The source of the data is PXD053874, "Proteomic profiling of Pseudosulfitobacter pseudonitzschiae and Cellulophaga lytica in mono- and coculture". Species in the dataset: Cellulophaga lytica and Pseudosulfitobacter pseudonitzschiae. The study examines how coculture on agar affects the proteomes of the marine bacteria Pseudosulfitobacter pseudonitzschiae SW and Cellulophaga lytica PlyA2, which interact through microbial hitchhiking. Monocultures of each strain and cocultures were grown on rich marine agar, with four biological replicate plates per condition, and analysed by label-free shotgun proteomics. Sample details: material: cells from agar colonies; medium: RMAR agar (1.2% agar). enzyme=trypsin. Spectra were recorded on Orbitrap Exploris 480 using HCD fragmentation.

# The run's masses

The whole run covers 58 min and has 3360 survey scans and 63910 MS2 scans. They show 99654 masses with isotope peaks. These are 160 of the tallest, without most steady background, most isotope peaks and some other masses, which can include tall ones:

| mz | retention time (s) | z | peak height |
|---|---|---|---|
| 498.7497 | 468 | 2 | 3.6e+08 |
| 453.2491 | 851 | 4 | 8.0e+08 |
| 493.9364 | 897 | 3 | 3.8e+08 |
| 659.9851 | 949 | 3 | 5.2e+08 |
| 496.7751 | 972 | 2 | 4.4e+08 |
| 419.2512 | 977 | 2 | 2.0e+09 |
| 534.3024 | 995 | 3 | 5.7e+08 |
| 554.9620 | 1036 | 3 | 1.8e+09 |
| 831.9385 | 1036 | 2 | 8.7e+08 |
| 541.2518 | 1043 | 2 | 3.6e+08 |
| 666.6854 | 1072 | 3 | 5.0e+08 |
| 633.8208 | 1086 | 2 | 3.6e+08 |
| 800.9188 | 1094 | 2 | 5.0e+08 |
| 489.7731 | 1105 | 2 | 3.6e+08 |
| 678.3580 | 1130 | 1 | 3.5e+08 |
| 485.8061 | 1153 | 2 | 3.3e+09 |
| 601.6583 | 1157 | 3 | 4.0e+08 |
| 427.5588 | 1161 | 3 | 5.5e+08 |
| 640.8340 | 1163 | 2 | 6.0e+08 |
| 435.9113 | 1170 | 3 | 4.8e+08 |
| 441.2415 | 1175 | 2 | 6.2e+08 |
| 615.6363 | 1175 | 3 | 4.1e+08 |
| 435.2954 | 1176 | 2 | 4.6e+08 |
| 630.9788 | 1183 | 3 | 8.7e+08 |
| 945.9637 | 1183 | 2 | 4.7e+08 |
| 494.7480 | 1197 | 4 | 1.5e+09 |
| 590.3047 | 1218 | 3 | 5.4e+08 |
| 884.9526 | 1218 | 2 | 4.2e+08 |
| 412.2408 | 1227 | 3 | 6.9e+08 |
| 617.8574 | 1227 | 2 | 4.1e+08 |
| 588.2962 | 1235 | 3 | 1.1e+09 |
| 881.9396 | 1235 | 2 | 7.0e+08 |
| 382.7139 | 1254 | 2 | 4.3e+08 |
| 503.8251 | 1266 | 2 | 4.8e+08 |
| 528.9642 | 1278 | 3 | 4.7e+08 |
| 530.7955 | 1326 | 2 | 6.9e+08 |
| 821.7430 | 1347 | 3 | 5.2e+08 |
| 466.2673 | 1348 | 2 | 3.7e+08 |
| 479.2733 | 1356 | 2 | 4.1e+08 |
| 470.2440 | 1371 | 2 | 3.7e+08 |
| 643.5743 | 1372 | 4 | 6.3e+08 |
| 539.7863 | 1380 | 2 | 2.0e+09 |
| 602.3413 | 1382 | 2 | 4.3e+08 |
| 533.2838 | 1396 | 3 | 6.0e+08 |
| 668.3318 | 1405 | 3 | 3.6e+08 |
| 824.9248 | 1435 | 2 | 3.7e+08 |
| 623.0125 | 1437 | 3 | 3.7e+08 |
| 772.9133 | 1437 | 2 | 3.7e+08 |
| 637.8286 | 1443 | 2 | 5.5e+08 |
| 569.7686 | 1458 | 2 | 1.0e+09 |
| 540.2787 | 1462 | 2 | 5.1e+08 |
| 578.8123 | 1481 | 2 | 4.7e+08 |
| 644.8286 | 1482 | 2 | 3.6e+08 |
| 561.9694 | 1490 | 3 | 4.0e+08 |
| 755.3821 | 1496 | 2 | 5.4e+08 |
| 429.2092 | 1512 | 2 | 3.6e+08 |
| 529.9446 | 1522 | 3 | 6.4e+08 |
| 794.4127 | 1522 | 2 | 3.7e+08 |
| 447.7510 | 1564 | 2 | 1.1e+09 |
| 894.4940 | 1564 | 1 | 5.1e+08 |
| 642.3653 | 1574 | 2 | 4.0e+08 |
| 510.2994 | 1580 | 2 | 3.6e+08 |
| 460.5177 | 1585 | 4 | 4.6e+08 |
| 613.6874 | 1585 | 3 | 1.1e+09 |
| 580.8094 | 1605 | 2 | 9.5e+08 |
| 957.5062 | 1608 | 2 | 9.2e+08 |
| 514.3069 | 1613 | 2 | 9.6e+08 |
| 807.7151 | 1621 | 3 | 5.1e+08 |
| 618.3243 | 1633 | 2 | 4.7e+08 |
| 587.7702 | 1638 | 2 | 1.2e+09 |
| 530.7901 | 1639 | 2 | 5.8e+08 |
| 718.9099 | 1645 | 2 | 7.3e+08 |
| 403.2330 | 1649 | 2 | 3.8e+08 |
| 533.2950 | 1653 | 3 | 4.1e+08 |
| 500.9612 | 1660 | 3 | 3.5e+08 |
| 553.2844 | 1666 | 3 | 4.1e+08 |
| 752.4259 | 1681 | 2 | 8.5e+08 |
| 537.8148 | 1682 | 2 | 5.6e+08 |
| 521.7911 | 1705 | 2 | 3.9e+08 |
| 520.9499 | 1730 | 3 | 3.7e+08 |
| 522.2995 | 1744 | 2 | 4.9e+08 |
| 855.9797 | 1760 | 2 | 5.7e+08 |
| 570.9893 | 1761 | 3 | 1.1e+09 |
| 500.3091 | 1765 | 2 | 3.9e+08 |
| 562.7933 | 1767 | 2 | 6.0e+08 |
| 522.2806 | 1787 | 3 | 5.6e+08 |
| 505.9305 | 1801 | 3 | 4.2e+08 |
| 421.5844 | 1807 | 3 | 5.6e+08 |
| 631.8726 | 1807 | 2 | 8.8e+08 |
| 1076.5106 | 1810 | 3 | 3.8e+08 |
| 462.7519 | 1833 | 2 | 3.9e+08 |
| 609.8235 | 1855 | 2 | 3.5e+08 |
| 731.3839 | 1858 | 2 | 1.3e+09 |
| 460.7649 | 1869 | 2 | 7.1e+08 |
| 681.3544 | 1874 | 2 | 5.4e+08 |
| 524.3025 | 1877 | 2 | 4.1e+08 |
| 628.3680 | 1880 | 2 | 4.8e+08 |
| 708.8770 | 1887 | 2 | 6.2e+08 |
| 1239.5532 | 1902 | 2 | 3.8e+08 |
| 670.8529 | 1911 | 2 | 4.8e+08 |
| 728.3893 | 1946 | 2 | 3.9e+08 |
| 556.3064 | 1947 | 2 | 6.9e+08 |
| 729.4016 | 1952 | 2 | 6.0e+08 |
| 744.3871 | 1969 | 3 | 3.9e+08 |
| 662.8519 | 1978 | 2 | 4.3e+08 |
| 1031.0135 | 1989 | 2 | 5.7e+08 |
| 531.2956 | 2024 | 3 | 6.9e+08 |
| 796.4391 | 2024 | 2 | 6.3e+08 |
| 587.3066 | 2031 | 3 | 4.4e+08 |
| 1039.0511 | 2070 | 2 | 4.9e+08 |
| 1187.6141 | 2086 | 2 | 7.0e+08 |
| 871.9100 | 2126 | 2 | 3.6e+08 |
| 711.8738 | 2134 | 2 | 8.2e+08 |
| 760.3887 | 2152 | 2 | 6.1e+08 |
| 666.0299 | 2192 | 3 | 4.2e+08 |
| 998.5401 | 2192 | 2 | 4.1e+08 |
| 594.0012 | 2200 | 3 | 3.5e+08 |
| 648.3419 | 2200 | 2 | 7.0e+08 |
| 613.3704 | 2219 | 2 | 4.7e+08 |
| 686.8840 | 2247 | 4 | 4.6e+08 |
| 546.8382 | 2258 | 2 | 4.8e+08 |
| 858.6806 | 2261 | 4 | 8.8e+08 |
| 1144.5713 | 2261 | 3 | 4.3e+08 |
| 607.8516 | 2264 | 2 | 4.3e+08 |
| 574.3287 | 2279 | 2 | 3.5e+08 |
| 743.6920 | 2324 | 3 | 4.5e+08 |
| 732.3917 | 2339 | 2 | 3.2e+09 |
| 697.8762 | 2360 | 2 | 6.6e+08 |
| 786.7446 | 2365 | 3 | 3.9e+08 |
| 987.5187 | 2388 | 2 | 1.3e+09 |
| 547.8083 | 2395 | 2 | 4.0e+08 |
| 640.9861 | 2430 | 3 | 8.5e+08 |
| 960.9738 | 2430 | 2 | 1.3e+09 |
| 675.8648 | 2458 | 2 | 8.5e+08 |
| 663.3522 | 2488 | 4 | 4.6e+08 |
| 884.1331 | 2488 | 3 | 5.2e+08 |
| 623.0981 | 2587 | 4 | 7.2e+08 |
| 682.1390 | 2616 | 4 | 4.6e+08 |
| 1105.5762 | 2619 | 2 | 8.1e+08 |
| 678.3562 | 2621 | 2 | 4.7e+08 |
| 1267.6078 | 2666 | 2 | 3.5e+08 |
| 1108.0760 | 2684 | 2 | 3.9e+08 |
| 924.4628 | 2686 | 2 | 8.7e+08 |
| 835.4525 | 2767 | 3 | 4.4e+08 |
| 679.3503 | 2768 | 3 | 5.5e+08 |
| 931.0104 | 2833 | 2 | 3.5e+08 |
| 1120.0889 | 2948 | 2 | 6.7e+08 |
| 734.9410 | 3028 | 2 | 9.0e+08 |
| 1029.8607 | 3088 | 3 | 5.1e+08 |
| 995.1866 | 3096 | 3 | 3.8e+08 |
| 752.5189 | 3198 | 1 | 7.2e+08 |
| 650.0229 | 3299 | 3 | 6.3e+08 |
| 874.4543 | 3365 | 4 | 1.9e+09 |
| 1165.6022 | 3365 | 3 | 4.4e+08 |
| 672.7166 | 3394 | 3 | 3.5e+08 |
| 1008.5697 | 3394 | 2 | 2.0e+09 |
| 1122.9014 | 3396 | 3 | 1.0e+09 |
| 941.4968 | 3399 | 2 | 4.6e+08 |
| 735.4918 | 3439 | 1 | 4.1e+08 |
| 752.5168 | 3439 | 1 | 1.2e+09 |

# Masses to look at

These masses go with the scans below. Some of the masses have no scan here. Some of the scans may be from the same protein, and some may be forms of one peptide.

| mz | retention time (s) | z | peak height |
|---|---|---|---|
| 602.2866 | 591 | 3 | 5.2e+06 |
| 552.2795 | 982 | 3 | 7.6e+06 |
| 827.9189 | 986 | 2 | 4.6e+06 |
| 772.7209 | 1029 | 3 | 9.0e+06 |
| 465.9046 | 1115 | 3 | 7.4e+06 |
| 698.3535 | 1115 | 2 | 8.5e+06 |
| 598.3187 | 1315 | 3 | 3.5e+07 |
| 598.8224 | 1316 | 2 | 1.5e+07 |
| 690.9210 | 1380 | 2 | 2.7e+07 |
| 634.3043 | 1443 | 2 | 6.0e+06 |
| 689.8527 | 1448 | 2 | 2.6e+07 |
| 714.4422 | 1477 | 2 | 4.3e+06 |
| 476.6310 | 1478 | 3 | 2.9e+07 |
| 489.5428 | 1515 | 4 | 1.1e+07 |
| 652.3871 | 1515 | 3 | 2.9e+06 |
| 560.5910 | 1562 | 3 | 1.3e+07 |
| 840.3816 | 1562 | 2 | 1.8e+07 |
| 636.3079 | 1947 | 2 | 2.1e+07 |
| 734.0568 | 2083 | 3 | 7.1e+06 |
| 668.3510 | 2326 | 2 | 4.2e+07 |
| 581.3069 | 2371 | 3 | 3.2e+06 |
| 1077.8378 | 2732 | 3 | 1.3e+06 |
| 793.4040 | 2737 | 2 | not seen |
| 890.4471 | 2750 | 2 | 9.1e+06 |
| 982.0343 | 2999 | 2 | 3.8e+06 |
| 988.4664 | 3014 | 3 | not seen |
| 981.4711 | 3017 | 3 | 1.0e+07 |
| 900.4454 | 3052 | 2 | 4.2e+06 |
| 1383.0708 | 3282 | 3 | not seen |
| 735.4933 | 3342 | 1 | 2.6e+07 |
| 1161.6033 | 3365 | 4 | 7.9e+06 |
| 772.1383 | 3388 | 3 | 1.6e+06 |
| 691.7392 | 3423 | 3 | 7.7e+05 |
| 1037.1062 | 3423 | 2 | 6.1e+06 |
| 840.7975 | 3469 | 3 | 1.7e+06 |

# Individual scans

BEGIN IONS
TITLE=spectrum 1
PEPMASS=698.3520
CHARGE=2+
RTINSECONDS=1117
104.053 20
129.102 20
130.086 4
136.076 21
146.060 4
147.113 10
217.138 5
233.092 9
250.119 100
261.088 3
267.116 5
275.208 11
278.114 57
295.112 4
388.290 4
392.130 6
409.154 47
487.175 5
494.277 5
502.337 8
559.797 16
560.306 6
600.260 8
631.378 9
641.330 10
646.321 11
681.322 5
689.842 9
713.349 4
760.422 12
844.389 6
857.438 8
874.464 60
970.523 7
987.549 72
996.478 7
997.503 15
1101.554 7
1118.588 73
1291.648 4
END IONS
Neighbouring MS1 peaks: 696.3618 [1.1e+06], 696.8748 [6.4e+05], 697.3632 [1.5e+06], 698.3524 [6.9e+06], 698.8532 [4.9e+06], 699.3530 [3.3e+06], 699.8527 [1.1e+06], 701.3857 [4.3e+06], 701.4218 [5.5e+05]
Peaks accounted for:
immonium M 104.053
y1-H2O 129.102
y1-NH3 130.086
immonium Y 136.076
y1 147.113
a2 250.119
b2-NH3 261.088
internal-YM-CO 267.116
y2 275.208
b2 278.114
internal-YM 295.112
y3 388.290
b3-NH3 392.130
b3 409.154
internal-NEEN 487.175
y8^2+ 494.277
y4 502.337
y9^2+ 559.797
y5 631.378
y10^2+ 641.330
precursor-NH3^2+ 689.842
y6 760.422
y7-NH3 857.438
y7 874.464
y8-NH3 970.523
y8 987.549
y9-NH3 1101.554
y9 1118.588
Putative peptide: NYMLNEENIKK, probability 99%

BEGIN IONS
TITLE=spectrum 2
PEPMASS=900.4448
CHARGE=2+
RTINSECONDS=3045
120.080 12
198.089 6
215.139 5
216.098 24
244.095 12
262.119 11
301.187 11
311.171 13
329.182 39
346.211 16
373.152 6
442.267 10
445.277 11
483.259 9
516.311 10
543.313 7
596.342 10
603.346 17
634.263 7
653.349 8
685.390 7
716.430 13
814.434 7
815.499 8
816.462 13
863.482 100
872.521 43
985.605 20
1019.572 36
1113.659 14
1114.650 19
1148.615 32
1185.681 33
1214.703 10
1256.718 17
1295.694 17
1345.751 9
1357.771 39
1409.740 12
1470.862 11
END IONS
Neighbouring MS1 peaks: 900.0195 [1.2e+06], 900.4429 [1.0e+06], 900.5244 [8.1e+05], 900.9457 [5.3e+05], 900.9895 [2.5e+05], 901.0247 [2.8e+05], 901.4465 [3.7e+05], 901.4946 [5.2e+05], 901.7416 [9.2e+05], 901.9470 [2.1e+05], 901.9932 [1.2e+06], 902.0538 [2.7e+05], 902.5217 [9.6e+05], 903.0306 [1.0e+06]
Peaks accounted for:
immonium F 120.080
a2 216.098
b2 244.095
b3-H2O 373.152
b5-H2O 634.263
y5 653.349
y7 863.482
y9 1019.572
y10 1148.615
y11 1295.694
y12 1409.740
Putative peptide: ENFNFEGVPISLFMR, probability 99%
Probably mixed in: NTLITAAEIGVLSAVGAAK (2+), giving b3 329.182, y4 346.211, b4 442.267, y5 445.277, y7 603.346, b7 685.390, y8 716.430, b8 814.434, y9 815.499, y10 872.521, y11 985.605, y12 1114.650, y15 1357.771, y16 1470.862

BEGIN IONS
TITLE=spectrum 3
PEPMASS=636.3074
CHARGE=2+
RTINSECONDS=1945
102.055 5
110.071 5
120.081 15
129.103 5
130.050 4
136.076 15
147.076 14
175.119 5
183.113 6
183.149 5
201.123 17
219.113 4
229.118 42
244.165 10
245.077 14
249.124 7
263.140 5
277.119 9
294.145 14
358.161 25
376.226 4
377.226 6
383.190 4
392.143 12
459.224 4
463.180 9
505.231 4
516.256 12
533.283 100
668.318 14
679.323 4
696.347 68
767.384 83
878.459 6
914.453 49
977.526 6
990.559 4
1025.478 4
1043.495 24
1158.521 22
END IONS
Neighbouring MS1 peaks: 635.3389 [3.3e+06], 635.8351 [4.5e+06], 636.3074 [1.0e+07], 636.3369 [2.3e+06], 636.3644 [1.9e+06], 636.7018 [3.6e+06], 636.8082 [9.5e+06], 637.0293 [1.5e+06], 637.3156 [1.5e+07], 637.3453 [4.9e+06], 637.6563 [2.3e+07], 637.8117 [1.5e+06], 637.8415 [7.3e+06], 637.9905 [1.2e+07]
Peaks accounted for:
immonium E 102.055
immonium F 120.081
immonium Y 136.076
y1 175.119
a2 201.123
internal-FA 219.113
b2 229.118
internal-DE 245.077
internal-EF-CO 249.124
internal-EF 277.119
b3 358.161
internal-DEF 392.143
internal-DEFA 463.180
b4 505.231
y4-NH3 516.256
y4 533.283
y5-NH3 679.323
y5 696.347
y6 767.384
y7 914.453
y8-H2O 1025.478
y8 1043.495
y9 1158.521
Putative peptide: LDEFAYPNFR, probability 99%

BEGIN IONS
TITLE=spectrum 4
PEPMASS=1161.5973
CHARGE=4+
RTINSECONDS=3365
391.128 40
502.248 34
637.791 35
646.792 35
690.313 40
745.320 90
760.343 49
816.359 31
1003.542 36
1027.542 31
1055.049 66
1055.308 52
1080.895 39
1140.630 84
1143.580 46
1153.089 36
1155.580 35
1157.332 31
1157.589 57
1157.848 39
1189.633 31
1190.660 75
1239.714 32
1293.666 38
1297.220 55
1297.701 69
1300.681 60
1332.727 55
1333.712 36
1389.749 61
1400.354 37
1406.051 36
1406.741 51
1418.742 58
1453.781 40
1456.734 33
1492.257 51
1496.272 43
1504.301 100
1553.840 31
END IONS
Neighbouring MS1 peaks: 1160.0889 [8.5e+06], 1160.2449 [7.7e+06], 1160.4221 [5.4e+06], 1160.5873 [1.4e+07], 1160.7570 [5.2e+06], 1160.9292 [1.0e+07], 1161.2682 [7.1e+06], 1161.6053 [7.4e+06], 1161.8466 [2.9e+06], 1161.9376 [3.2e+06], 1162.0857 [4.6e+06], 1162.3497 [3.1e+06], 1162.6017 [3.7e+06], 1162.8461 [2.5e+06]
Peaks accounted for:
b4 391.128
b8 745.320
b9 816.359
y18^2+ 1027.542
y20^2+ 1140.630
precursor-NH3^4+ 1157.332
precursor-NH3^4+ isotope 1157.589
precursor-NH3^4+ 2nd isotope 1157.848
y22^2+ 1239.714
y23^2+ 1297.220
y24^2+ 1332.727
y25^2+ 1389.749
y26^2+ 1453.781
y41^3+ 1456.734
y27^2+ 1504.301
y13 1553.840
Putative peptide: MGSDPASVAFDTLSSAVTQNADVVIIDTAGRLHNKVNLMNELTK, probability 90%

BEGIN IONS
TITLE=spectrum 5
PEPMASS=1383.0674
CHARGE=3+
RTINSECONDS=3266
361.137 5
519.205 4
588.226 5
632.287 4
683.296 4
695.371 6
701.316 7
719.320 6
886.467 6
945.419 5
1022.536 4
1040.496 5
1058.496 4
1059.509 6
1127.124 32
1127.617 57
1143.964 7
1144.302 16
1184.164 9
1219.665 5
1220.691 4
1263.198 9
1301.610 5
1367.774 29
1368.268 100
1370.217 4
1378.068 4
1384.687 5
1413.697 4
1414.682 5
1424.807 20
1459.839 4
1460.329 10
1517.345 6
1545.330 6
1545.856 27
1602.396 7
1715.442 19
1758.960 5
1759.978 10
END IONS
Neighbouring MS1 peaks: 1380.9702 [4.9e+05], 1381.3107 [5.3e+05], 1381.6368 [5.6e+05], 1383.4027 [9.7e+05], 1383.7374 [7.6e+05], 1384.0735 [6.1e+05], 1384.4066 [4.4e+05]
Peaks accounted for: none
Putative peptide: none found

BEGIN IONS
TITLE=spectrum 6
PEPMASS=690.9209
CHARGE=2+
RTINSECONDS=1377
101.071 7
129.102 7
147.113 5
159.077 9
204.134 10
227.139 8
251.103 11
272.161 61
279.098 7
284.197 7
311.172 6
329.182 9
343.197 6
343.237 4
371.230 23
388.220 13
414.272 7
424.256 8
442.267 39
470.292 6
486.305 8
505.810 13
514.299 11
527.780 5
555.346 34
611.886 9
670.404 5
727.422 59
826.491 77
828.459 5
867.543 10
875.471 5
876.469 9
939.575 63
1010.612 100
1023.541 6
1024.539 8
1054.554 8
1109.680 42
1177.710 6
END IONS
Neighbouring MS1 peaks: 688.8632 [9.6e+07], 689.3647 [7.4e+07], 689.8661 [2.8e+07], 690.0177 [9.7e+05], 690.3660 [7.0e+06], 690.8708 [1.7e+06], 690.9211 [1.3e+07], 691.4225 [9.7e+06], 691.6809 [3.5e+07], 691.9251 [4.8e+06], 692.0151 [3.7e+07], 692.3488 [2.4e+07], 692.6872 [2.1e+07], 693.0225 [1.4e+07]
Peaks accounted for:
y1-H2O 129.102
y1 147.113
b2 159.077
y2 204.134
b3 272.161
internal-AIV 284.197
internal-PNV 311.172
a4 343.237
b4 371.230
a5 414.272
b5-H2O 424.256
b5 442.267
y9^2+ 470.292
y10^2+ 505.810
y5 514.299
b6 555.346
y12^2+ 611.886
y6 670.404
y7 727.422
y8 826.491
b9 867.543
y9 939.575
y10 1010.612
y11 1109.680
b12 1177.710
Putative peptide: SAIVAIVGRPNVGK, probability 99%

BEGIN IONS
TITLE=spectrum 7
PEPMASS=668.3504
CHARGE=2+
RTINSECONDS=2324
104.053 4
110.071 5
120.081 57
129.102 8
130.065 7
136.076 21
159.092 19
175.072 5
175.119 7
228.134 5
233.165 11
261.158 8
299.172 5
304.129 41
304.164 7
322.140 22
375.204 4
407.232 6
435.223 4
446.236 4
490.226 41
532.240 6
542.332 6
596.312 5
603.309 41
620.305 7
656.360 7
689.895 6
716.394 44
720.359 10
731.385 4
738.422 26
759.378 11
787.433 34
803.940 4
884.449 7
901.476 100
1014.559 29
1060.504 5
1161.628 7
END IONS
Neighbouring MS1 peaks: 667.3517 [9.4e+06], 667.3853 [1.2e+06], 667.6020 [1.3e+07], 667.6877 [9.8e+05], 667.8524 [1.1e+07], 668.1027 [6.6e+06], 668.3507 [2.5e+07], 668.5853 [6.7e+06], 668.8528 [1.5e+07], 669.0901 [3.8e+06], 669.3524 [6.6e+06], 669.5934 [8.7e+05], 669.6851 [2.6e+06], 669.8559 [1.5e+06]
Peaks accounted for:
immonium F 120.081
b2 175.072
y1 175.119
internal-IN 228.134
internal-FI-CO 233.165
internal-FI 261.158
internal-INA 299.172
b3-H2O 304.129
y2 304.164
b3 322.140
internal-FIN 375.204
a4 407.232
b4 435.223
y4 490.226
b5-NH3 532.240
y5 603.309
b6 620.305
y6 716.394
y7 787.433
y8-NH3 884.449
y8 901.476
y9 1014.559
y10 1161.628
Putative peptide: SSFINALIGEER, probability 99%

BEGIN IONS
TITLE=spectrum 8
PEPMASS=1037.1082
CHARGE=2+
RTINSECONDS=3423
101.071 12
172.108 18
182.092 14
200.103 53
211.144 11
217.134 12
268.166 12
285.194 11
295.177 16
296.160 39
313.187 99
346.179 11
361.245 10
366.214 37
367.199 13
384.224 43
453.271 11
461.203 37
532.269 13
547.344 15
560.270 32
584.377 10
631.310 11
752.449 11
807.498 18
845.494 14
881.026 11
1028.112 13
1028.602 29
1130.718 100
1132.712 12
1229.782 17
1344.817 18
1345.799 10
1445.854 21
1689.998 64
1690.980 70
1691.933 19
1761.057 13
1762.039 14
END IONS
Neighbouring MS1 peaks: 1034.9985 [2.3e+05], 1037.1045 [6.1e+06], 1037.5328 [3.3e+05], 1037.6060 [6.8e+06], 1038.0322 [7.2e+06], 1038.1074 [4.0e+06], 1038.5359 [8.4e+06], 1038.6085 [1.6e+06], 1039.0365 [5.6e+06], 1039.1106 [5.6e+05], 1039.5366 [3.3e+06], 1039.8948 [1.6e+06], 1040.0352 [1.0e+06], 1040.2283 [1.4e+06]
Peaks accounted for:
a1 101.071
a2 172.108
b2-H2O 182.092
b2 200.103
internal-PI 211.144
a3 285.194
b3-H2O 295.177
b3-NH3 296.160
b3 313.187
internal-PFT 346.179
y3 361.245
b4-H2O 366.214
b4-NH3 367.199
b4 384.224
internal-PFTD 461.203
y5 547.344
internal-PFTDV 560.270
internal-PIIFI 584.377
y7 807.498
y15^2+ 845.494
y10 1130.718
y11 1229.782
y12 1344.817
y13 1445.854
Putative peptide: QAIAPFTDVPIIFISVLTK, probability 99%

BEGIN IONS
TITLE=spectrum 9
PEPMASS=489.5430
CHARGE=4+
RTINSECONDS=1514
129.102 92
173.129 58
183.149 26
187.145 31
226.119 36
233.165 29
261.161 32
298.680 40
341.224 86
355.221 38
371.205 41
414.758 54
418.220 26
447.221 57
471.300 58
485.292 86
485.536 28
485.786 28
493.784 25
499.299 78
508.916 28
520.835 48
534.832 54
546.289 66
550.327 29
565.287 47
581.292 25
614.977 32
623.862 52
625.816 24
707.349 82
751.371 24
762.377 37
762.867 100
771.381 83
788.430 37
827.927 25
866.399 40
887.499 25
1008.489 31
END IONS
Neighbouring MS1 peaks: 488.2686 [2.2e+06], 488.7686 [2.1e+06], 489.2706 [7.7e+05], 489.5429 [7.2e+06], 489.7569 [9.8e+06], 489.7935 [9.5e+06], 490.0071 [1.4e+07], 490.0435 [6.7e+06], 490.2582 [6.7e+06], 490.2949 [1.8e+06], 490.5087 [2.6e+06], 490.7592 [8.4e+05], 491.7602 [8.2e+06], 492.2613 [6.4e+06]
Peaks accounted for:
y1-H2O 129.102
b5^2+ 298.680
b6^2+ 355.221
b3 371.205
y4 447.221
internal-PIFL 471.300
b8^2+ 485.292
y9^2+ 493.784
b4 499.299
b9^2+ 534.832
y5 546.289
y10^2+ 550.327
y11^2+ 623.862
y7 788.430
y8 887.499
Putative peptide: RVDKPIFLVVNKVDNAK, probability 99%

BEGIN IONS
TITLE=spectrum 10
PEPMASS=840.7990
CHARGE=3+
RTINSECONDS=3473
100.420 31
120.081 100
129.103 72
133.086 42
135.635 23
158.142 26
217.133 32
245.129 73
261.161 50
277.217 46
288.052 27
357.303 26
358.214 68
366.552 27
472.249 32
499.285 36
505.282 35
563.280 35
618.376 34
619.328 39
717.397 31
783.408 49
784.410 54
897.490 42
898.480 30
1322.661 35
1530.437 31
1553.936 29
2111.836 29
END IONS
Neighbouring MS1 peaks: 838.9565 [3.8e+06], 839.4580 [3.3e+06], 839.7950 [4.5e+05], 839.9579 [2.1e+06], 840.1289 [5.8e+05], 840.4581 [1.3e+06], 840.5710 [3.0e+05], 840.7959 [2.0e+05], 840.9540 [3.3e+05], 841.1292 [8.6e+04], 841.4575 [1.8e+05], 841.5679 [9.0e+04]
Peaks accounted for: none
Putative peptide: unassigned

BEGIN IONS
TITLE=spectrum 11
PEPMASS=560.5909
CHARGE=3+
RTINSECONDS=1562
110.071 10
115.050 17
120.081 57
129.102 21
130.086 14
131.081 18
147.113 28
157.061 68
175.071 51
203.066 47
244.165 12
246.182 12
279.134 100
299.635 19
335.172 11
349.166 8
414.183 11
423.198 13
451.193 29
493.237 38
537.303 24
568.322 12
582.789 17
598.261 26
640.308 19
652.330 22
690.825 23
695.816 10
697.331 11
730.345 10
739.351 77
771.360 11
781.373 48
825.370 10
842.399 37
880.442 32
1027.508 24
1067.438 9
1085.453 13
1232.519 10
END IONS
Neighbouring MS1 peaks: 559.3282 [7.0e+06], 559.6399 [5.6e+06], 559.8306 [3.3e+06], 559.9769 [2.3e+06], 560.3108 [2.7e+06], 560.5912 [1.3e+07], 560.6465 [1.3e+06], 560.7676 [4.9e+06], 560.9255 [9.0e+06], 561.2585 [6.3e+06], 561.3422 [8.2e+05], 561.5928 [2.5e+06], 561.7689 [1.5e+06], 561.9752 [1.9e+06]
Peaks accounted for:
immonium H 110.071
immonium F 120.081
y1-H2O 129.102
y1-NH3 130.086
y1 147.113
a2 175.071
b2 203.066
y2 246.182
internal-PTDH 451.193
y13^3+ 493.237
y5 537.303
y10^2+ 582.789
internal-PTDHF 598.261
y6 652.330
y12^2+ 690.825
internal-PTDHFV 697.331
y13-H2O^2+ 730.345
y13^2+ 739.351
y7 781.373
y8 880.442
y9 1027.508
Putative peptide: SDPTDHFVEDGSFVK, probability 99%

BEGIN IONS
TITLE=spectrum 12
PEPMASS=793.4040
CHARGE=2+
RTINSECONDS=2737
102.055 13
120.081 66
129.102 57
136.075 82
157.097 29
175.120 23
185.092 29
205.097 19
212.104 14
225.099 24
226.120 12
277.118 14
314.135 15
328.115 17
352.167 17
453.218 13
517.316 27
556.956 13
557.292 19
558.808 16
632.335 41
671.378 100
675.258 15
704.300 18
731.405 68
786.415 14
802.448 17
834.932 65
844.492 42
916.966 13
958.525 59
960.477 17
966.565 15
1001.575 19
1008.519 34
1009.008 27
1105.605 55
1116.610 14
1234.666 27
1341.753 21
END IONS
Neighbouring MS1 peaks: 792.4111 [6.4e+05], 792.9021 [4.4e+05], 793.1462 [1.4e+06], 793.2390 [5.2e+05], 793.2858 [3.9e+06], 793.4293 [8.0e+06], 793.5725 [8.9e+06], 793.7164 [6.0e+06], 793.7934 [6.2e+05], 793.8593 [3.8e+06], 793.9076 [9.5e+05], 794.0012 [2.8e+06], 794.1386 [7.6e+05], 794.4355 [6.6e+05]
Peaks accounted for:
immonium E 102.055
immonium F 120.081
y1 175.120
b2 205.097
b3 352.167
y5 517.316
y6 632.335
y7 731.405
y8 844.492
y9 958.525
y10 1105.605
y11 1234.666
Putative peptide: FGFEFNLVDTAGIR, probability 99%

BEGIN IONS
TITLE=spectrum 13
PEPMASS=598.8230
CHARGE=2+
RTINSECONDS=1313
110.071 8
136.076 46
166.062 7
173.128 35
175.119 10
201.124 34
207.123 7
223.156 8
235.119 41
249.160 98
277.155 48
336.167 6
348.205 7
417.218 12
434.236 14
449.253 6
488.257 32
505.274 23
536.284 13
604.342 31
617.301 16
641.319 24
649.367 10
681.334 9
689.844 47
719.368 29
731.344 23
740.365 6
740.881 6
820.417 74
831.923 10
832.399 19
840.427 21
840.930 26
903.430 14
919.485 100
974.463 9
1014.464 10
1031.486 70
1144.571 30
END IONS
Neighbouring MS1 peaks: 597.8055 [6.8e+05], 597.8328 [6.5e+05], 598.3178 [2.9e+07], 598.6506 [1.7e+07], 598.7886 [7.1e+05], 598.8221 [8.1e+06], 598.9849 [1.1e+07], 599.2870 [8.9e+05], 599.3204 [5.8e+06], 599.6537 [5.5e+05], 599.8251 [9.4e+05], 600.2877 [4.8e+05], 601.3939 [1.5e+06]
Peaks accounted for:
immonium Y 136.076
internal-VT-CO 173.128
y1 175.119
internal-VT 201.124
a2 249.160
b2 277.155
y4 434.236
y5 505.274
y6 604.342
y7 719.368
y8 820.417
y9 919.485
Putative peptide: YIVTDVAGTTR with an M+1 precursor, probability 99%

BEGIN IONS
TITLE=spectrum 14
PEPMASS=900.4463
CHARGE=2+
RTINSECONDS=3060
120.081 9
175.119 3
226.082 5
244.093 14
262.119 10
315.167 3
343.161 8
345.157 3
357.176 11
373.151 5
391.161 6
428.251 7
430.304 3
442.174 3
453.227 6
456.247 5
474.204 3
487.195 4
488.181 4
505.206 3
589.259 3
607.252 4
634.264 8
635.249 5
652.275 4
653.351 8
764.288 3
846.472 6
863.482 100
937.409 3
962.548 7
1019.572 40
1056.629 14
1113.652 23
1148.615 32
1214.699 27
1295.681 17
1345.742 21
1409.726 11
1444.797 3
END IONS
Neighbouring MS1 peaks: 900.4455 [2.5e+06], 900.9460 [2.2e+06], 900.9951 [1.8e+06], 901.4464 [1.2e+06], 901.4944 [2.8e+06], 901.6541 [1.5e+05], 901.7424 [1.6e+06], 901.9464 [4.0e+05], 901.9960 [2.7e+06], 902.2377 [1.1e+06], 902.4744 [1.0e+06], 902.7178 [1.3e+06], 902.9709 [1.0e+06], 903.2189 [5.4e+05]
The same precursor as scan 2 and at about the same time. Shared peaks include scan 2's b2, y5, y7, y9, y10, y11 and y12.
Peaks accounted for:
immonium F 120.081
y1 175.119
b2-H2O 226.082
b2 244.093
internal-NF 262.119
b3-H2O 373.151
b3 391.161
y3 453.227
b4-H2O 487.195
b4-NH3 488.181
b4 505.206
b5-H2O 634.264
b5-NH3 635.249
b5 652.275
y5 653.351
b6-NH3 764.288
y7 863.482
b8 937.409
y8 962.548
y9 1019.572
y10 1148.615
y11 1295.681
y12 1409.726
Putative peptide: ENFNFEGVPISLFMR, probability 99%
Probably mixed in: IGADVMTGPLSSIEGLLK (2+), giving b4 357.176, y4 430.304, b5 456.247, y10 1056.629, y11 1113.652, y12 1214.699, y13 1345.742

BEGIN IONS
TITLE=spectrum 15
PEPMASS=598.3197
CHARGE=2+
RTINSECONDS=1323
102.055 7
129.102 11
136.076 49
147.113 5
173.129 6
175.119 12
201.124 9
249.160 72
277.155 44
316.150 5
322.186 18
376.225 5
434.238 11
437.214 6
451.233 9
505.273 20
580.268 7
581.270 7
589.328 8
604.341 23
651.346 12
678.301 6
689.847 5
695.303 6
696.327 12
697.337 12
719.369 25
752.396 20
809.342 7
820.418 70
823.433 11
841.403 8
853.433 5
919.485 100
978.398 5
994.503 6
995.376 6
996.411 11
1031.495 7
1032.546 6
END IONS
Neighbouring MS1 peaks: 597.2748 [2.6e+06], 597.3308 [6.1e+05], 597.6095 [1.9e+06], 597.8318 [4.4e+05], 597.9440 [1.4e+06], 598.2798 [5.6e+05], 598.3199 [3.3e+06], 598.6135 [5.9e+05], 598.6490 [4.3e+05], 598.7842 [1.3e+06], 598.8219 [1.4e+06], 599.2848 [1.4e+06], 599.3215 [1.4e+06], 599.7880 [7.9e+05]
Peaks accounted for:
immonium Y 136.076
internal-VT-CO 173.129
y1 175.119
internal-VT 201.124
a2 249.160
b2 277.155
internal-VTD 316.150
b3 376.225
y4 434.238
y5 505.273
y6 604.341
y7 719.369
y8 820.418
y9 919.485
Putative peptide: YIVTDVAGTTR, probability 99%
Probably mixed in: SDGNATTIDFR (2+), giving y2 322.186, y3 437.214, y5 651.346, y6 752.396, y7 823.433, y9 994.503

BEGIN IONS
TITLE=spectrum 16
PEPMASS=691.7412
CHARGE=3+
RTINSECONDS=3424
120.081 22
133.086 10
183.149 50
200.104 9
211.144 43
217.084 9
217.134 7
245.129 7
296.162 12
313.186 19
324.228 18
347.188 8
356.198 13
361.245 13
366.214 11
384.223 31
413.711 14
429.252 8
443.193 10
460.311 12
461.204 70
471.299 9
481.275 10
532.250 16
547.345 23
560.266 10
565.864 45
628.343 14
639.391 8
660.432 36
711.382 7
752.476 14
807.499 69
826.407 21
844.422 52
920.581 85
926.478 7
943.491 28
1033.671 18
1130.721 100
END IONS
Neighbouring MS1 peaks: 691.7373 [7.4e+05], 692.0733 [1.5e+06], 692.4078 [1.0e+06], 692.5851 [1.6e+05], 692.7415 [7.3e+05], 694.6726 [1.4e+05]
Same neutral mass as scan 8, at another charge and at about the same time. Shared peaks include scan 8's b2, b3, b4, y3, y5, y7 and y10.
Peaks accounted for:
immonium F 120.081
internal-PI-CO 183.149
b2 200.104
internal-PI 211.144
internal-TD 217.084
internal-PF-CO 217.134
internal-PF 245.129
b3-NH3 296.162
b3 313.186
internal-PII 324.228
y3 361.245
b4-H2O 366.214
b4 384.223
internal-IAPF 429.252
y4 460.311
internal-PFTD 461.204
internal-PIIF 471.299
b5 481.275
y5 547.345
y10^2+ 565.864
b6 628.343
y6 660.432
b7-H2O 711.382
y7 807.499
b8-H2O 826.407
b8 844.422
y8 920.581
b9 943.491
y9 1033.671
y10 1130.721
Putative peptide: QAIAPFTDVPIIFISVLTK, probability 99%

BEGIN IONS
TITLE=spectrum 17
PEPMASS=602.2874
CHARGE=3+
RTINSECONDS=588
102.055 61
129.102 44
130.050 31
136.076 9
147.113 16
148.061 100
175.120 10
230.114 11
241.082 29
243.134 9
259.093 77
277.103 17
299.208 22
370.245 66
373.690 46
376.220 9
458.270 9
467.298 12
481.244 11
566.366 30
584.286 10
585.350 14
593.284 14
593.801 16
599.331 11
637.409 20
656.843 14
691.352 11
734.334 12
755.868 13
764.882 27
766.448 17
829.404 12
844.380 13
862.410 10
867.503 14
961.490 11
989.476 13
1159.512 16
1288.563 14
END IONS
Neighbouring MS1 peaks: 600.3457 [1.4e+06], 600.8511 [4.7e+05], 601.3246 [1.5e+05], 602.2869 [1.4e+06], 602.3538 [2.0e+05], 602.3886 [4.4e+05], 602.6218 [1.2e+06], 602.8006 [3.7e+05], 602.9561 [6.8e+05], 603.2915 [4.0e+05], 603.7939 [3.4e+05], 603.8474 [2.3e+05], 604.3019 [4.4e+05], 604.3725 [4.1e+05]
Peaks accounted for:
a1 102.055
y1-H2O 129.102
y1 147.113
b2 243.134
y6^2+ 373.690
y14-H2O^2+ 829.404
y7-NH3 844.380
Putative peptide: EIGIWTDEDEAWNVK, probability 50%

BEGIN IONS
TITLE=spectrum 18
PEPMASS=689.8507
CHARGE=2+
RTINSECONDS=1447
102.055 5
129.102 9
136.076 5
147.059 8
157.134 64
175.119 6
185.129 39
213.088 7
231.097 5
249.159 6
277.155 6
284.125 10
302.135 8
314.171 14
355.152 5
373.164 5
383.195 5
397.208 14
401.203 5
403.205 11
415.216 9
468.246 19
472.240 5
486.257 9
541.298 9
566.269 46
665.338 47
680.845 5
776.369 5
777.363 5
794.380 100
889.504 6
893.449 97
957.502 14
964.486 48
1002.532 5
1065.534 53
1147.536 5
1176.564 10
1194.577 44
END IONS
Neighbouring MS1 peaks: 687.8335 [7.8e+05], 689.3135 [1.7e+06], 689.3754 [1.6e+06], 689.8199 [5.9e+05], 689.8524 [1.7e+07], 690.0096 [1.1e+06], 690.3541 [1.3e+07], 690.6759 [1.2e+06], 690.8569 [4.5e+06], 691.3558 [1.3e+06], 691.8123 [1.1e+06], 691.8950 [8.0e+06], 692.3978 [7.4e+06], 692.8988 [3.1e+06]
Peaks accounted for:
immonium E 102.055
immonium Y 136.076
a2 157.134
y1 175.119
b2 185.129
internal-ET-H2O 213.088
internal-ET 231.097
internal-ETA-H2O 284.125
internal-ETA 302.135
b3 314.171
b4-H2O 397.208
internal-ETAV 401.203
y3 403.205
b4 415.216
b5-H2O 468.246
b5 486.257
y4 566.269
y5 665.338
precursor-H2O^2+ 680.845
y6-H2O 776.369
y6 794.380
y7 893.449
y8 964.486
y9 1065.534
y10-H2O 1176.564
y10 1194.577
Putative peptide: AIETAVEVYNNR, probability 99%

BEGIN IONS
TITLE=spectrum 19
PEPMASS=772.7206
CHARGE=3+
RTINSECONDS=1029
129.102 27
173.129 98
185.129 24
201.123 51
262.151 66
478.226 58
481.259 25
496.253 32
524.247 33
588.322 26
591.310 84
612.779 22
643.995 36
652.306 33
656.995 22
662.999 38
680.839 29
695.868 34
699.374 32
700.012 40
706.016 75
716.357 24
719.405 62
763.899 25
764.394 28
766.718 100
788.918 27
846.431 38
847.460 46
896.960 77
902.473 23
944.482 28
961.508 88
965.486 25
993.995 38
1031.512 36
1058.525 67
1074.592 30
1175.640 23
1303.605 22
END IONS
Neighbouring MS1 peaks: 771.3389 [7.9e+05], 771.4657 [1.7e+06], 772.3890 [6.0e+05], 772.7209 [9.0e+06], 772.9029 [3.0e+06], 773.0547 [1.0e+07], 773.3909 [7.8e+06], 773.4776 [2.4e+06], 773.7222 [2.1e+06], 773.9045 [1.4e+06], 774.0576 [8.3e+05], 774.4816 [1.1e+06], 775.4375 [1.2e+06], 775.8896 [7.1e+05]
Peaks accounted for: none
Putative peptide: unassigned

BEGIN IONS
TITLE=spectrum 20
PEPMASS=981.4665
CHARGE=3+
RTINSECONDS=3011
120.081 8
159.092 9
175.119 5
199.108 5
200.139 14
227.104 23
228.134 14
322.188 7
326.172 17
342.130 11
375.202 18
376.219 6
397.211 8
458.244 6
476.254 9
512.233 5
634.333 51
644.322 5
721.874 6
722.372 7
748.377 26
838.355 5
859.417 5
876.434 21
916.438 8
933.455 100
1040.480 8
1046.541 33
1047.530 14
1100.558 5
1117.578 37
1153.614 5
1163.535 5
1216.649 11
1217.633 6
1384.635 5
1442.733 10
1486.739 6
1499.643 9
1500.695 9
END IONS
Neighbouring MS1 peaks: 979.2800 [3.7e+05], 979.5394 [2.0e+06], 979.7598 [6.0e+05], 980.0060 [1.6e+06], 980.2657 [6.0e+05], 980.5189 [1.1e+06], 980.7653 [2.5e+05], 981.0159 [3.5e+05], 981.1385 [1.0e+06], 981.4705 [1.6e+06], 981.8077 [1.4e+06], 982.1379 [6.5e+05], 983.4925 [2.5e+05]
Peaks accounted for:
immonium F 120.081
immonium W 159.092
y1 175.119
internal-PT 199.108
a2 200.139
internal-PE 227.104
b2 228.134
y2 322.188
internal-PEV 326.172
internal-DPE 342.130
b3 375.202
internal-PEVA 397.211
b4-H2O 458.244
b4 476.254
y5 634.333
b5-H2O 644.322
y13^2+ 721.874
y13^2+ isotope 722.372
y6 748.377
b7-H2O 859.417
y7 876.434
y8 933.455
b8 1040.480
y9 1046.541
y10-NH3 1100.558
y10 1117.578
y11 1216.649
b11 1384.635
y13 1442.733
Putative peptide: NLFTWTNYTGWDPEVAIGQNPTNFR with an M+1 precursor, probability 80% / NLFTWTN(deam)YTGWDPEVAIGQNPTNFR, probability 5%

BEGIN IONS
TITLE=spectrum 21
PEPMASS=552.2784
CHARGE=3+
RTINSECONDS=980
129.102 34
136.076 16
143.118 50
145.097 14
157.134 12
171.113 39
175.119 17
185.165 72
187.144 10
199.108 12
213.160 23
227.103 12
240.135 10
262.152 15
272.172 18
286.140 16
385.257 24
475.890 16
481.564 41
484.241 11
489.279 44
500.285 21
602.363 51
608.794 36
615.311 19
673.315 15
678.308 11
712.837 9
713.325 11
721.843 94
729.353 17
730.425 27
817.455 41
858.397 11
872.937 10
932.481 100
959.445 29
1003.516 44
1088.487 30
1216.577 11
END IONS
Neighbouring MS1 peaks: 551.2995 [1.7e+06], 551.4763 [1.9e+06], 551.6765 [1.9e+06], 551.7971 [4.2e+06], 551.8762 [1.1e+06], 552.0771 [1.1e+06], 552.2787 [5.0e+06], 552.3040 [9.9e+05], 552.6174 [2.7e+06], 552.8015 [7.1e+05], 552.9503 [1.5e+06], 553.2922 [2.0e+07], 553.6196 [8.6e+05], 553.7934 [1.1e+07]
Peaks accounted for:
y1 175.119
a2 185.165
internal-PE-CO 199.108
b2 213.160
internal-PE 227.103
y2 272.172
y3 385.257
y12^3+ 481.564
internal-PEKE 484.241
y4 500.285
y10^2+ 608.794
y5 615.311
y11^2+ 673.315
y12-H2O^2+ 712.837
y12-NH3^2+ 713.325
y12^2+ 721.843
y6 729.353
y7 858.397
y8 959.445
y9 1088.487
y10 1216.577
Putative peptide: VLPEKETENDDLPR, probability 90%

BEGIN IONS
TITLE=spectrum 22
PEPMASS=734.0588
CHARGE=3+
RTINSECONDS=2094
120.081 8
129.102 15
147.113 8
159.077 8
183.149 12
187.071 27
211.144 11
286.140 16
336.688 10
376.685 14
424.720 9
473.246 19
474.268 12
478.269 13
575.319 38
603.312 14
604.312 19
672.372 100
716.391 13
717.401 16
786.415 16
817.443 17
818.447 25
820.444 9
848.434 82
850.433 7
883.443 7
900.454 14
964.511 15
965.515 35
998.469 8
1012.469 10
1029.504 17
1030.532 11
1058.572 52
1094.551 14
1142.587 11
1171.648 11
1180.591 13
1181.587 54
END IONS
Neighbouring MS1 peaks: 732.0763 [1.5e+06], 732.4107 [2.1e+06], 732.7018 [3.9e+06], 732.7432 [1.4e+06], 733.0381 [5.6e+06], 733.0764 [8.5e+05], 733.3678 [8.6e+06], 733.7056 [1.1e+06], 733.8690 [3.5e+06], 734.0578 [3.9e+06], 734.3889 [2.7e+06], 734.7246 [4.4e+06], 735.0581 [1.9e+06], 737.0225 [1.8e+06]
Peaks accounted for:
immonium F 120.081
y1-H2O 129.102
y1 147.113
internal-LP-CO 183.149
internal-LP 211.144
y6^2+ 336.688
b7^2+ 424.720
b8^2+ 473.246
y4 478.269
y5 575.319
b5 604.312
y6 672.372
y7 786.415
a7 820.444
b7 848.434
y8 900.454
y9-NH3 1012.469
y9 1029.504
b9 1058.572
y10 1142.587
b10 1171.648
Putative peptide: KFNDVMLPIIENNPPPAYK, probability 99%
Probably mixed in: DAVSEFTIEGELR (2+), giving b2 187.071, b3 286.140, y4 474.268, y5 603.312, y6 716.391, y7 817.443, y8 964.511, y10 1180.591

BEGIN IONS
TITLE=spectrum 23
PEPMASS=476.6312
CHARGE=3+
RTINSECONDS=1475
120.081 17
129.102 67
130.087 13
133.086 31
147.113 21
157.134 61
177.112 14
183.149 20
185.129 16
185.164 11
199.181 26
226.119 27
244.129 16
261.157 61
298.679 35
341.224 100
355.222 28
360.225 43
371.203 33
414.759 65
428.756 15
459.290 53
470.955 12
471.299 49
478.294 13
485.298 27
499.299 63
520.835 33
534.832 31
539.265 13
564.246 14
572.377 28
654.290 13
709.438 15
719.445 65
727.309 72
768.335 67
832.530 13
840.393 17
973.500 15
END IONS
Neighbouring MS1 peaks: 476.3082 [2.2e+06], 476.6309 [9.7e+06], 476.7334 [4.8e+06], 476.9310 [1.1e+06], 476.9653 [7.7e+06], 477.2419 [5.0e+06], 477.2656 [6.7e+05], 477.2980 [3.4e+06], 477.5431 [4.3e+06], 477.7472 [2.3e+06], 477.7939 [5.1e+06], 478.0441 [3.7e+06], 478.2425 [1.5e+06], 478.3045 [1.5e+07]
Relative to scan 9, the neutral mass is about 527.27 Da lighter. The peaks in common include scan 9's b3, b4, b5^2+, b6^2+, b8^2+ and b9^2+. Shifted by that mass: that scan's y7 to 261.157 (y2 here), y8 to 360.225 (y3 here).
Peaks accounted for:
b2-NH3^2+ 120.081
y1-H2O 129.102
y1-NH3 130.087
y1 147.113
y2-NH3 244.129
y2 261.157
b5^2+ 298.679
b6^2+ 355.222
y3 360.225
b3 371.203
b7^2+ 428.756
y4 459.290
precursor-NH3^3+ 470.955
internal-PIFL 471.299
b8^2+ 485.298
b4 499.299
b9^2+ 534.832
y5 572.377
b6 709.438
y6 719.445
y7 832.530
Putative peptide: RVDKPIFLVVNK, probability 99%

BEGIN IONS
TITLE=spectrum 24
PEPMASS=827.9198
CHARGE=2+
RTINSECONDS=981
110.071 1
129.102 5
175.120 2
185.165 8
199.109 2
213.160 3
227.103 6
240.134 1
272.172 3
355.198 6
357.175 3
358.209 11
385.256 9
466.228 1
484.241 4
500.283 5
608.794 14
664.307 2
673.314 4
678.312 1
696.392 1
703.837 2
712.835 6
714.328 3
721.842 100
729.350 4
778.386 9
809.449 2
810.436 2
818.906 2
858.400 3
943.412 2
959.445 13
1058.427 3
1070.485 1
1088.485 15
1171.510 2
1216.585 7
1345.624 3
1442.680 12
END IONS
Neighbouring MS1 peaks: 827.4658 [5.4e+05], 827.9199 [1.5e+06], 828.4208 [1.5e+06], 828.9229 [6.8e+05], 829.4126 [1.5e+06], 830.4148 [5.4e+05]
The same neutral mass as scan 21, at another charge and at about the same time. The peaks in common include scan 21's y6, y7, y8, y9, y10, y10^2+, y11^2+ and y12^2+.
Peaks accounted for:
y1 175.120
a2 185.165
internal-PE-CO 199.109
b2 213.160
internal-PE 227.103
y2 272.172
internal-PEK 355.198
y3 385.256
internal-PEKE 484.241
y4 500.283
y10^2+ 608.794
y11-H2O^2+ 664.307
y11^2+ 673.314
b6 696.392
y12-H2O^2+ 712.835
internal-PEKETE 714.328
y12^2+ 721.842
y6 729.350
y13^2+ 778.386
precursor-H2O^2+ 818.906
y7 858.400
y8 959.445
y9-H2O 1070.485
y9 1088.485
y10 1216.585
y11 1345.624
y12 1442.680
Putative peptide: VLPEKETENDDLPR, probability 99%

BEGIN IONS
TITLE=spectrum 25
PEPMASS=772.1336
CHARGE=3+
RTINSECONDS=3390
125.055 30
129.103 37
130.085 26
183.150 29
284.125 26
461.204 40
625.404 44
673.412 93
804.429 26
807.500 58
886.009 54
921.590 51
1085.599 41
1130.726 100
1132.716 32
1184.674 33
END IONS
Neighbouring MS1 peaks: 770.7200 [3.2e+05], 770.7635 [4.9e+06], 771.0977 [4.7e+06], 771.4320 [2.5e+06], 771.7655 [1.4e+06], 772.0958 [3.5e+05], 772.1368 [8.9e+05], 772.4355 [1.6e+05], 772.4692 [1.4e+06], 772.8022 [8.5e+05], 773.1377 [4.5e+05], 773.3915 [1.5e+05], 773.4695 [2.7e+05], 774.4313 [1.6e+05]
Compared with scan 8, the neutral mass is about 241.18 Da heavier. Recurring here: scan 8's y7 and y10. Moved by the same mass: that scan's b4 to 625.404 (b6 here).
Peaks accounted for:
y1-H2O 129.103
y1-NH3 130.085
internal-PFTD 461.204
b6 625.404
y7 807.500
b10 1085.599
y10 1130.726
b11 1184.674
Putative peptide: IKQAIAPFTDVPIIFISVLTK, probability 60%

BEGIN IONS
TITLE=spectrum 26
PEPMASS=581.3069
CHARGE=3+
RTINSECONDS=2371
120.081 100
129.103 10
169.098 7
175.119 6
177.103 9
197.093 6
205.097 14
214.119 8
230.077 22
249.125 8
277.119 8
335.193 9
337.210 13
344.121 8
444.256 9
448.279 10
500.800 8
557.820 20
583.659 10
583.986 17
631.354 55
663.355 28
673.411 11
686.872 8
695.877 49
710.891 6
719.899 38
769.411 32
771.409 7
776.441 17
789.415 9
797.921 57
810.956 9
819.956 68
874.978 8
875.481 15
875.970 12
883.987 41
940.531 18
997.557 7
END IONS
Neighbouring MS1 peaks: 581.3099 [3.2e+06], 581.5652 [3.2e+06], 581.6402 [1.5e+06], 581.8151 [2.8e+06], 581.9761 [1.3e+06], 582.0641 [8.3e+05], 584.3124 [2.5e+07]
Against scan 12, the neutral mass is about 156.11 Da heavier. Shared peaks include scan 12's b2 and y1. Shifted by that mass: scan 12's y5 to 673.411 (y6 here).
Peaks accounted for:
immonium F 120.081
y1 175.119
a2 177.103
b2 205.097
internal-FE-CO 249.125
internal-FE 277.119
y6^2+ 337.210
y8^2+ 444.256
y9^2+ 500.800
y10^2+ 557.820
y11^2+ 631.354
y6 673.411
y12-H2O^2+ 686.872
y12^2+ 695.877
y13^2+ 769.411
y7-NH3 771.409
y14-NH3^2+ 789.415
y14^2+ 797.921
Putative peptide: FGFEFNLVDTAGIRR, probability 99%

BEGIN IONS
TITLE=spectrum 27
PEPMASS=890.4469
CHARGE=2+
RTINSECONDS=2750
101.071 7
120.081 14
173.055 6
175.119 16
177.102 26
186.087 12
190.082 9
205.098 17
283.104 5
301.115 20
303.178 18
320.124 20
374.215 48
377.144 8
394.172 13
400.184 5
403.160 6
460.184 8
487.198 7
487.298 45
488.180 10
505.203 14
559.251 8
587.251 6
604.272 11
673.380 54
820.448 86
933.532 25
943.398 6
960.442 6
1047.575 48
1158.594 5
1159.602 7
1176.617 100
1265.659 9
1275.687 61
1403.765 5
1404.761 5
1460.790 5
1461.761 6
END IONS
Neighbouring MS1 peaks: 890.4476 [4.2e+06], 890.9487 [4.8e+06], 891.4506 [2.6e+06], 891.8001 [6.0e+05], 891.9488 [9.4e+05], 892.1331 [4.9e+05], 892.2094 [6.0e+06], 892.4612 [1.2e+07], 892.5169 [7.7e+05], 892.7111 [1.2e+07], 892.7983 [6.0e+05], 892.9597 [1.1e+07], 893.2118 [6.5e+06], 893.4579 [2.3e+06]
Peaks accounted for:
immonium Q 101.071
immonium F 120.081
internal-DG 173.055
y1 175.119
a2 177.102
internal-GQ 186.087
b2 205.098
internal-DGQ 301.115
y2 303.178
b3 320.124
y3 374.215
b4 377.144
internal-DGQV 400.184
b5-H2O 487.198
y4 487.298
b5-NH3 488.180
b5 505.203
b6-NH3 587.251
b6 604.272
y5 673.380
y6 820.448
y7 933.532
b9 960.442
y8 1047.575
y9 1176.617
y10 1275.687
Putative peptide: GFDGQVENIFWLAQR, probability 99%

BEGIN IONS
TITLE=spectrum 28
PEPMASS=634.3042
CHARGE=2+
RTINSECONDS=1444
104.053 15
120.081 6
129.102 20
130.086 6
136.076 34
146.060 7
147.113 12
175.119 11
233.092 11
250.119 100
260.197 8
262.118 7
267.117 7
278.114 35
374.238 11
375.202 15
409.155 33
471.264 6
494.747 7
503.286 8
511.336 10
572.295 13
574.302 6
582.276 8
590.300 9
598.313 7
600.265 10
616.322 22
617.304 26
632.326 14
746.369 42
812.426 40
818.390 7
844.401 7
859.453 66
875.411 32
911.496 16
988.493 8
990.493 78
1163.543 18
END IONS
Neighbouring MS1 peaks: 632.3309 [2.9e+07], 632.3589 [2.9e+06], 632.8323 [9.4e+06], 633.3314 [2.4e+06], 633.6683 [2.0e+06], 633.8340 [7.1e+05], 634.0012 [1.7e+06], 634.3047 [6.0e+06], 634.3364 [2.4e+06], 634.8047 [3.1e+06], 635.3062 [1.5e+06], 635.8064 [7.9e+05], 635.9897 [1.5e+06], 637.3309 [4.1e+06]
Compared with scan 1, this peptide measures about 128.10 Da lighter. Shared peaks include that scan's b2, b3 and y1. Moved by the same mass: scan 1's y3 to 260.197 (y2 here), y4 to 374.238 (y3 here), y5 to 503.286 (y4 here), y6 to 632.326 (y5 here), y7 to 746.369 (y6 here).
Peaks accounted for:
immonium M 104.053
y1-H2O 129.102
y1-NH3 130.086
immonium Y 136.076
y1 147.113
a2 250.119
y2 260.197
b2 278.114
y3 374.238
b3 409.155
y4 503.286
y5 632.326
y6 746.369
y7 859.453
y8 990.493
Putative peptide: NYMLNEENIK, probability 99%

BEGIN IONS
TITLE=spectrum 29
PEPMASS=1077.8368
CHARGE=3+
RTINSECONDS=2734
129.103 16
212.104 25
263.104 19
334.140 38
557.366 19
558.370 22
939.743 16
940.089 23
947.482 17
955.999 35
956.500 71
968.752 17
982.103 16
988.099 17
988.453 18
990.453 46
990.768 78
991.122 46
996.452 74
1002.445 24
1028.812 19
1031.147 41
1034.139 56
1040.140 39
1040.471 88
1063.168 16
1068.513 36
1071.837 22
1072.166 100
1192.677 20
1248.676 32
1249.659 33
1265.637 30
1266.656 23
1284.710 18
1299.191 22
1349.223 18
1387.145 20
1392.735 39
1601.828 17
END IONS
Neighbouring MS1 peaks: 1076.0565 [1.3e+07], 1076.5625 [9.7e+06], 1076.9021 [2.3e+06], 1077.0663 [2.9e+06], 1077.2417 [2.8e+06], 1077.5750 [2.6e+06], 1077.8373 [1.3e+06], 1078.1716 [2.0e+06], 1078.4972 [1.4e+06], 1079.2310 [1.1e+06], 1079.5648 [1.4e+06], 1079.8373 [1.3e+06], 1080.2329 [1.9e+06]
Peaks accounted for: none
Putative peptide: no confident match

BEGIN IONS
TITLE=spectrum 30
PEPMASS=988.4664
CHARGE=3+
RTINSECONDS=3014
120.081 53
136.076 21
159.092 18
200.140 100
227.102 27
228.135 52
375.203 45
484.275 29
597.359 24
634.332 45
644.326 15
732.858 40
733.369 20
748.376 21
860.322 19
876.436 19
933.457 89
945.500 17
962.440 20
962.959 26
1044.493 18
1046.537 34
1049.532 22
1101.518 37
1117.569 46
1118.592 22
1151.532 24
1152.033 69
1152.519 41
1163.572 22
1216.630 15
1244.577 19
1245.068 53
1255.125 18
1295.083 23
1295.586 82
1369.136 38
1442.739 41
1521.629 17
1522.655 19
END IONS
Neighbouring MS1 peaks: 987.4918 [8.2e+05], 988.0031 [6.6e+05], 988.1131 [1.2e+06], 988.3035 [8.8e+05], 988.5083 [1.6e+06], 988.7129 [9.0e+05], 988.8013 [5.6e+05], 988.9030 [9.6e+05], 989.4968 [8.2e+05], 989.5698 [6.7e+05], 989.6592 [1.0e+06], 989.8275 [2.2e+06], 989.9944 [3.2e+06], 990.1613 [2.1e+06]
Peaks accounted for:
immonium F 120.081
immonium Y 136.076
immonium W 159.092
a2 200.140
internal-PE 227.102
b2 228.135
b3 375.203
y5 634.332
b5-H2O 644.326
y6 748.376
y7 876.436
y8 933.457
y17^2+ 962.440
y9 1046.537
y10 1117.569
y20^2+ 1151.532
y11 1216.630
y21^2+ 1244.577
y21^2+ isotope 1245.068
y22^2+ 1295.083
y13 1442.739
b12 1521.629
Putative peptide: NLFTWTNYTGWDPEVAIGQNPTNFR plus a sodium ion in place of a proton (+21.982 Da), site not determined, probability 90%

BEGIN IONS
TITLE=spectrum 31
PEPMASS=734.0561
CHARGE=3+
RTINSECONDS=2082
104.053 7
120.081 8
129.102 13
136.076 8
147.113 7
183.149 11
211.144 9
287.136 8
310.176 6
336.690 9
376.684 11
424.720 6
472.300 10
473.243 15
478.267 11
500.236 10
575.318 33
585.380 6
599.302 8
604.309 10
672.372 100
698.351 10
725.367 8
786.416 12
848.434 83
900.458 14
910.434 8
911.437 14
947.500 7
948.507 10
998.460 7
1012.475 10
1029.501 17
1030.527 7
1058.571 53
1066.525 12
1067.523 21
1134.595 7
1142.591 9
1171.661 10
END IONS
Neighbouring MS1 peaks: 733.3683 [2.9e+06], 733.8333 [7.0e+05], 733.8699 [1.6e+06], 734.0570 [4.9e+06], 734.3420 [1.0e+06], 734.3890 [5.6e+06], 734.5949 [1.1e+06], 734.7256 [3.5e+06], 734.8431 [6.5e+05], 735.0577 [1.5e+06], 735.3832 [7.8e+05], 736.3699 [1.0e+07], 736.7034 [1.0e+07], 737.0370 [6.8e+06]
Same precursor as scan 22 and at about the same time. Recurring here: that scan's y4, y5, y6, y6^2+, y7, y8, y9 and y10.
Peaks accounted for:
immonium M 104.053
immonium F 120.081
y1-H2O 129.102
immonium Y 136.076
y1 147.113
internal-LP-CO 183.149
internal-LP 211.144
y2 310.176
y6^2+ 336.690
b7^2+ 424.720
b8^2+ 473.243
y4 478.267
y5 575.318
b5 604.309
y6 672.372
y7 786.416
b7 848.434
y8 900.458
y9-NH3 1012.475
y9 1029.501
b9 1058.571
y10 1142.591
b10 1171.661
Putative peptide: KFNDVMLPIIENNPPPAYK, probability 99%

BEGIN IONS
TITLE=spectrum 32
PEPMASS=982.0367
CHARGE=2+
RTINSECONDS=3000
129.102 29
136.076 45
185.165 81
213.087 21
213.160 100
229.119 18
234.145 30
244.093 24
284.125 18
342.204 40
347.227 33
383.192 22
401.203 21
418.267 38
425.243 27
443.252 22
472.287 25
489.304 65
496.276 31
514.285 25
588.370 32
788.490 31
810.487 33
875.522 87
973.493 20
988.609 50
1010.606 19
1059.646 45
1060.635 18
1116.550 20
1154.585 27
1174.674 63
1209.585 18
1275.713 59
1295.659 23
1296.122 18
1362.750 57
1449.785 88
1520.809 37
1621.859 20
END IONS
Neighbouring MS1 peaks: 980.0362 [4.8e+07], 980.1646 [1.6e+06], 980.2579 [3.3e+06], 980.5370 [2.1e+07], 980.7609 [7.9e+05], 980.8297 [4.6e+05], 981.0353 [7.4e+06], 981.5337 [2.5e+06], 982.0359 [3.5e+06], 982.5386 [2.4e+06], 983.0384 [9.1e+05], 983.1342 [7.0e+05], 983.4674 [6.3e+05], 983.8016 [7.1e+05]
Peaks accounted for: none
Putative peptide: unidentified

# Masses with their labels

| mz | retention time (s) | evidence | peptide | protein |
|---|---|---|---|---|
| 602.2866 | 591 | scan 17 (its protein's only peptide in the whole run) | EIGIWTDEDEAWNVK (only a guess) | NMT1-like family protein (A0A221K8G7), if the peptide is right (rests on one peptide) |
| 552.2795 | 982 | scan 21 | VLPEKETENDDLPR | der |
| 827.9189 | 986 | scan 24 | VLPEKETENDDLPR | der |
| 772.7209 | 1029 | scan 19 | no label | - |
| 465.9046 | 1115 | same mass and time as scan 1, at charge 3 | NYMLNEENIKK | Isoleucyl-tRNA synthetase (F0RAR4) |
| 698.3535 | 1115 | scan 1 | NYMLNEENIKK | Isoleucyl-tRNA synthetase (F0RAR4) |
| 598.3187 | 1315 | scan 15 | YIVTDVAGTTR | der |
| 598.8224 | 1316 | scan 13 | YIVTDVAGTTR with an M+1 precursor | der |
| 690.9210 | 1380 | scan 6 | SAIVAIVGRPNVGK | der |
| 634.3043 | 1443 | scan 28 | NYMLNEENIK | Isoleucyl-tRNA synthetase (F0RAR4) |
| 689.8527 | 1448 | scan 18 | AIETAVEVYNNR | der |
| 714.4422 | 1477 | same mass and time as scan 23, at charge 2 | RVDKPIFLVVNK | der |
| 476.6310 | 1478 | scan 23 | RVDKPIFLVVNK | der |
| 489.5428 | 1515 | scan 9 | RVDKPIFLVVNKVDNAK | der |
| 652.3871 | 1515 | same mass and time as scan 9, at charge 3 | RVDKPIFLVVNKVDNAK | der |
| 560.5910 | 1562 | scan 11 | SDPTDHFVEDGSFVK | TonB-dependent receptor plug (F0REY7) |
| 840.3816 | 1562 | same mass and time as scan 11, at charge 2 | SDPTDHFVEDGSFVK | TonB-dependent receptor plug (F0REY7) |
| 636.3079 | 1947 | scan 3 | LDEFAYPNFR | TonB-dependent receptor plug (F0REY7) |
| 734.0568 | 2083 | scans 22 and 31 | KFNDVMLPIIENNPPPAYK | der |
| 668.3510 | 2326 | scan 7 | SSFINALIGEER | der |
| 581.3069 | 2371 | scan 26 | FGFEFNLVDTAGIRR | der |
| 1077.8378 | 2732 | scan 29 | no label | - |
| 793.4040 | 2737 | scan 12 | FGFEFNLVDTAGIR | der |
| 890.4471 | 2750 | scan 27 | GFDGQVENIFWLAQR | der |
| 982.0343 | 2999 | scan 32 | no label | - |
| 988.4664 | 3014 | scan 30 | NLFTWTNYTGWDPEVAIGQNPTNFR plus a sodium ion in place of a proton (+21.982 Da), site not determined | TonB-dependent receptor plug (F0REY7) |
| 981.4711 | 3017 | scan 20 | NLFTWTNYTGWDPEVAIGQNPTNFR with an M+1 precursor (uncertain) | TonB-dependent receptor plug (F0REY7) |
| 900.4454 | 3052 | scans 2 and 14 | ENFNFEGVPISLFMR | der |
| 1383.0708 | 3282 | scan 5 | no label | - |
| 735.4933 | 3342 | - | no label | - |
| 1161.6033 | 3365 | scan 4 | MGSDPASVAFDTLSSAVTQNADVVIIDTAGRLHNKVNLMNELTK | - |
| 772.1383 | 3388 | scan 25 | IKQAIAPFTDVPIIFISVLTK (uncertain) | der, if the peptide is right |
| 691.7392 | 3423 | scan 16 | QAIAPFTDVPIIFISVLTK | der |
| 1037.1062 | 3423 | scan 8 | QAIAPFTDVPIIFISVLTK | der |
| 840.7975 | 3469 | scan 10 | no label | - |

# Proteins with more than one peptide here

- Scans 1 and 28: 2 peptides of Isoleucyl-tRNA synthetase (Celly_1646, F0RAR4). These scans cover residues 61-71 of its 83 residues.
- Scans 2, 6, 7, 8, 9, 12, 13, 14, 15, 16, 18, 21, 22, 23, 24, 26, 27 and 31: 13 peptides of GTPase Der (der, F0RBS3). These scans cover residues 2-15, 109-125, 162-175, 187-209, 219-233, 268-282, 314-332, 338-349, 357-375 and 418-432 of its 434 residues. Scan 25 may belong here too.
- Scans 3, 11, 20 and 30: 3 peptides of TonB-dependent receptor plug (Celly_2141, F0REY7). These scans cover residues 944-958 and 989-1023 of its 1033 residues.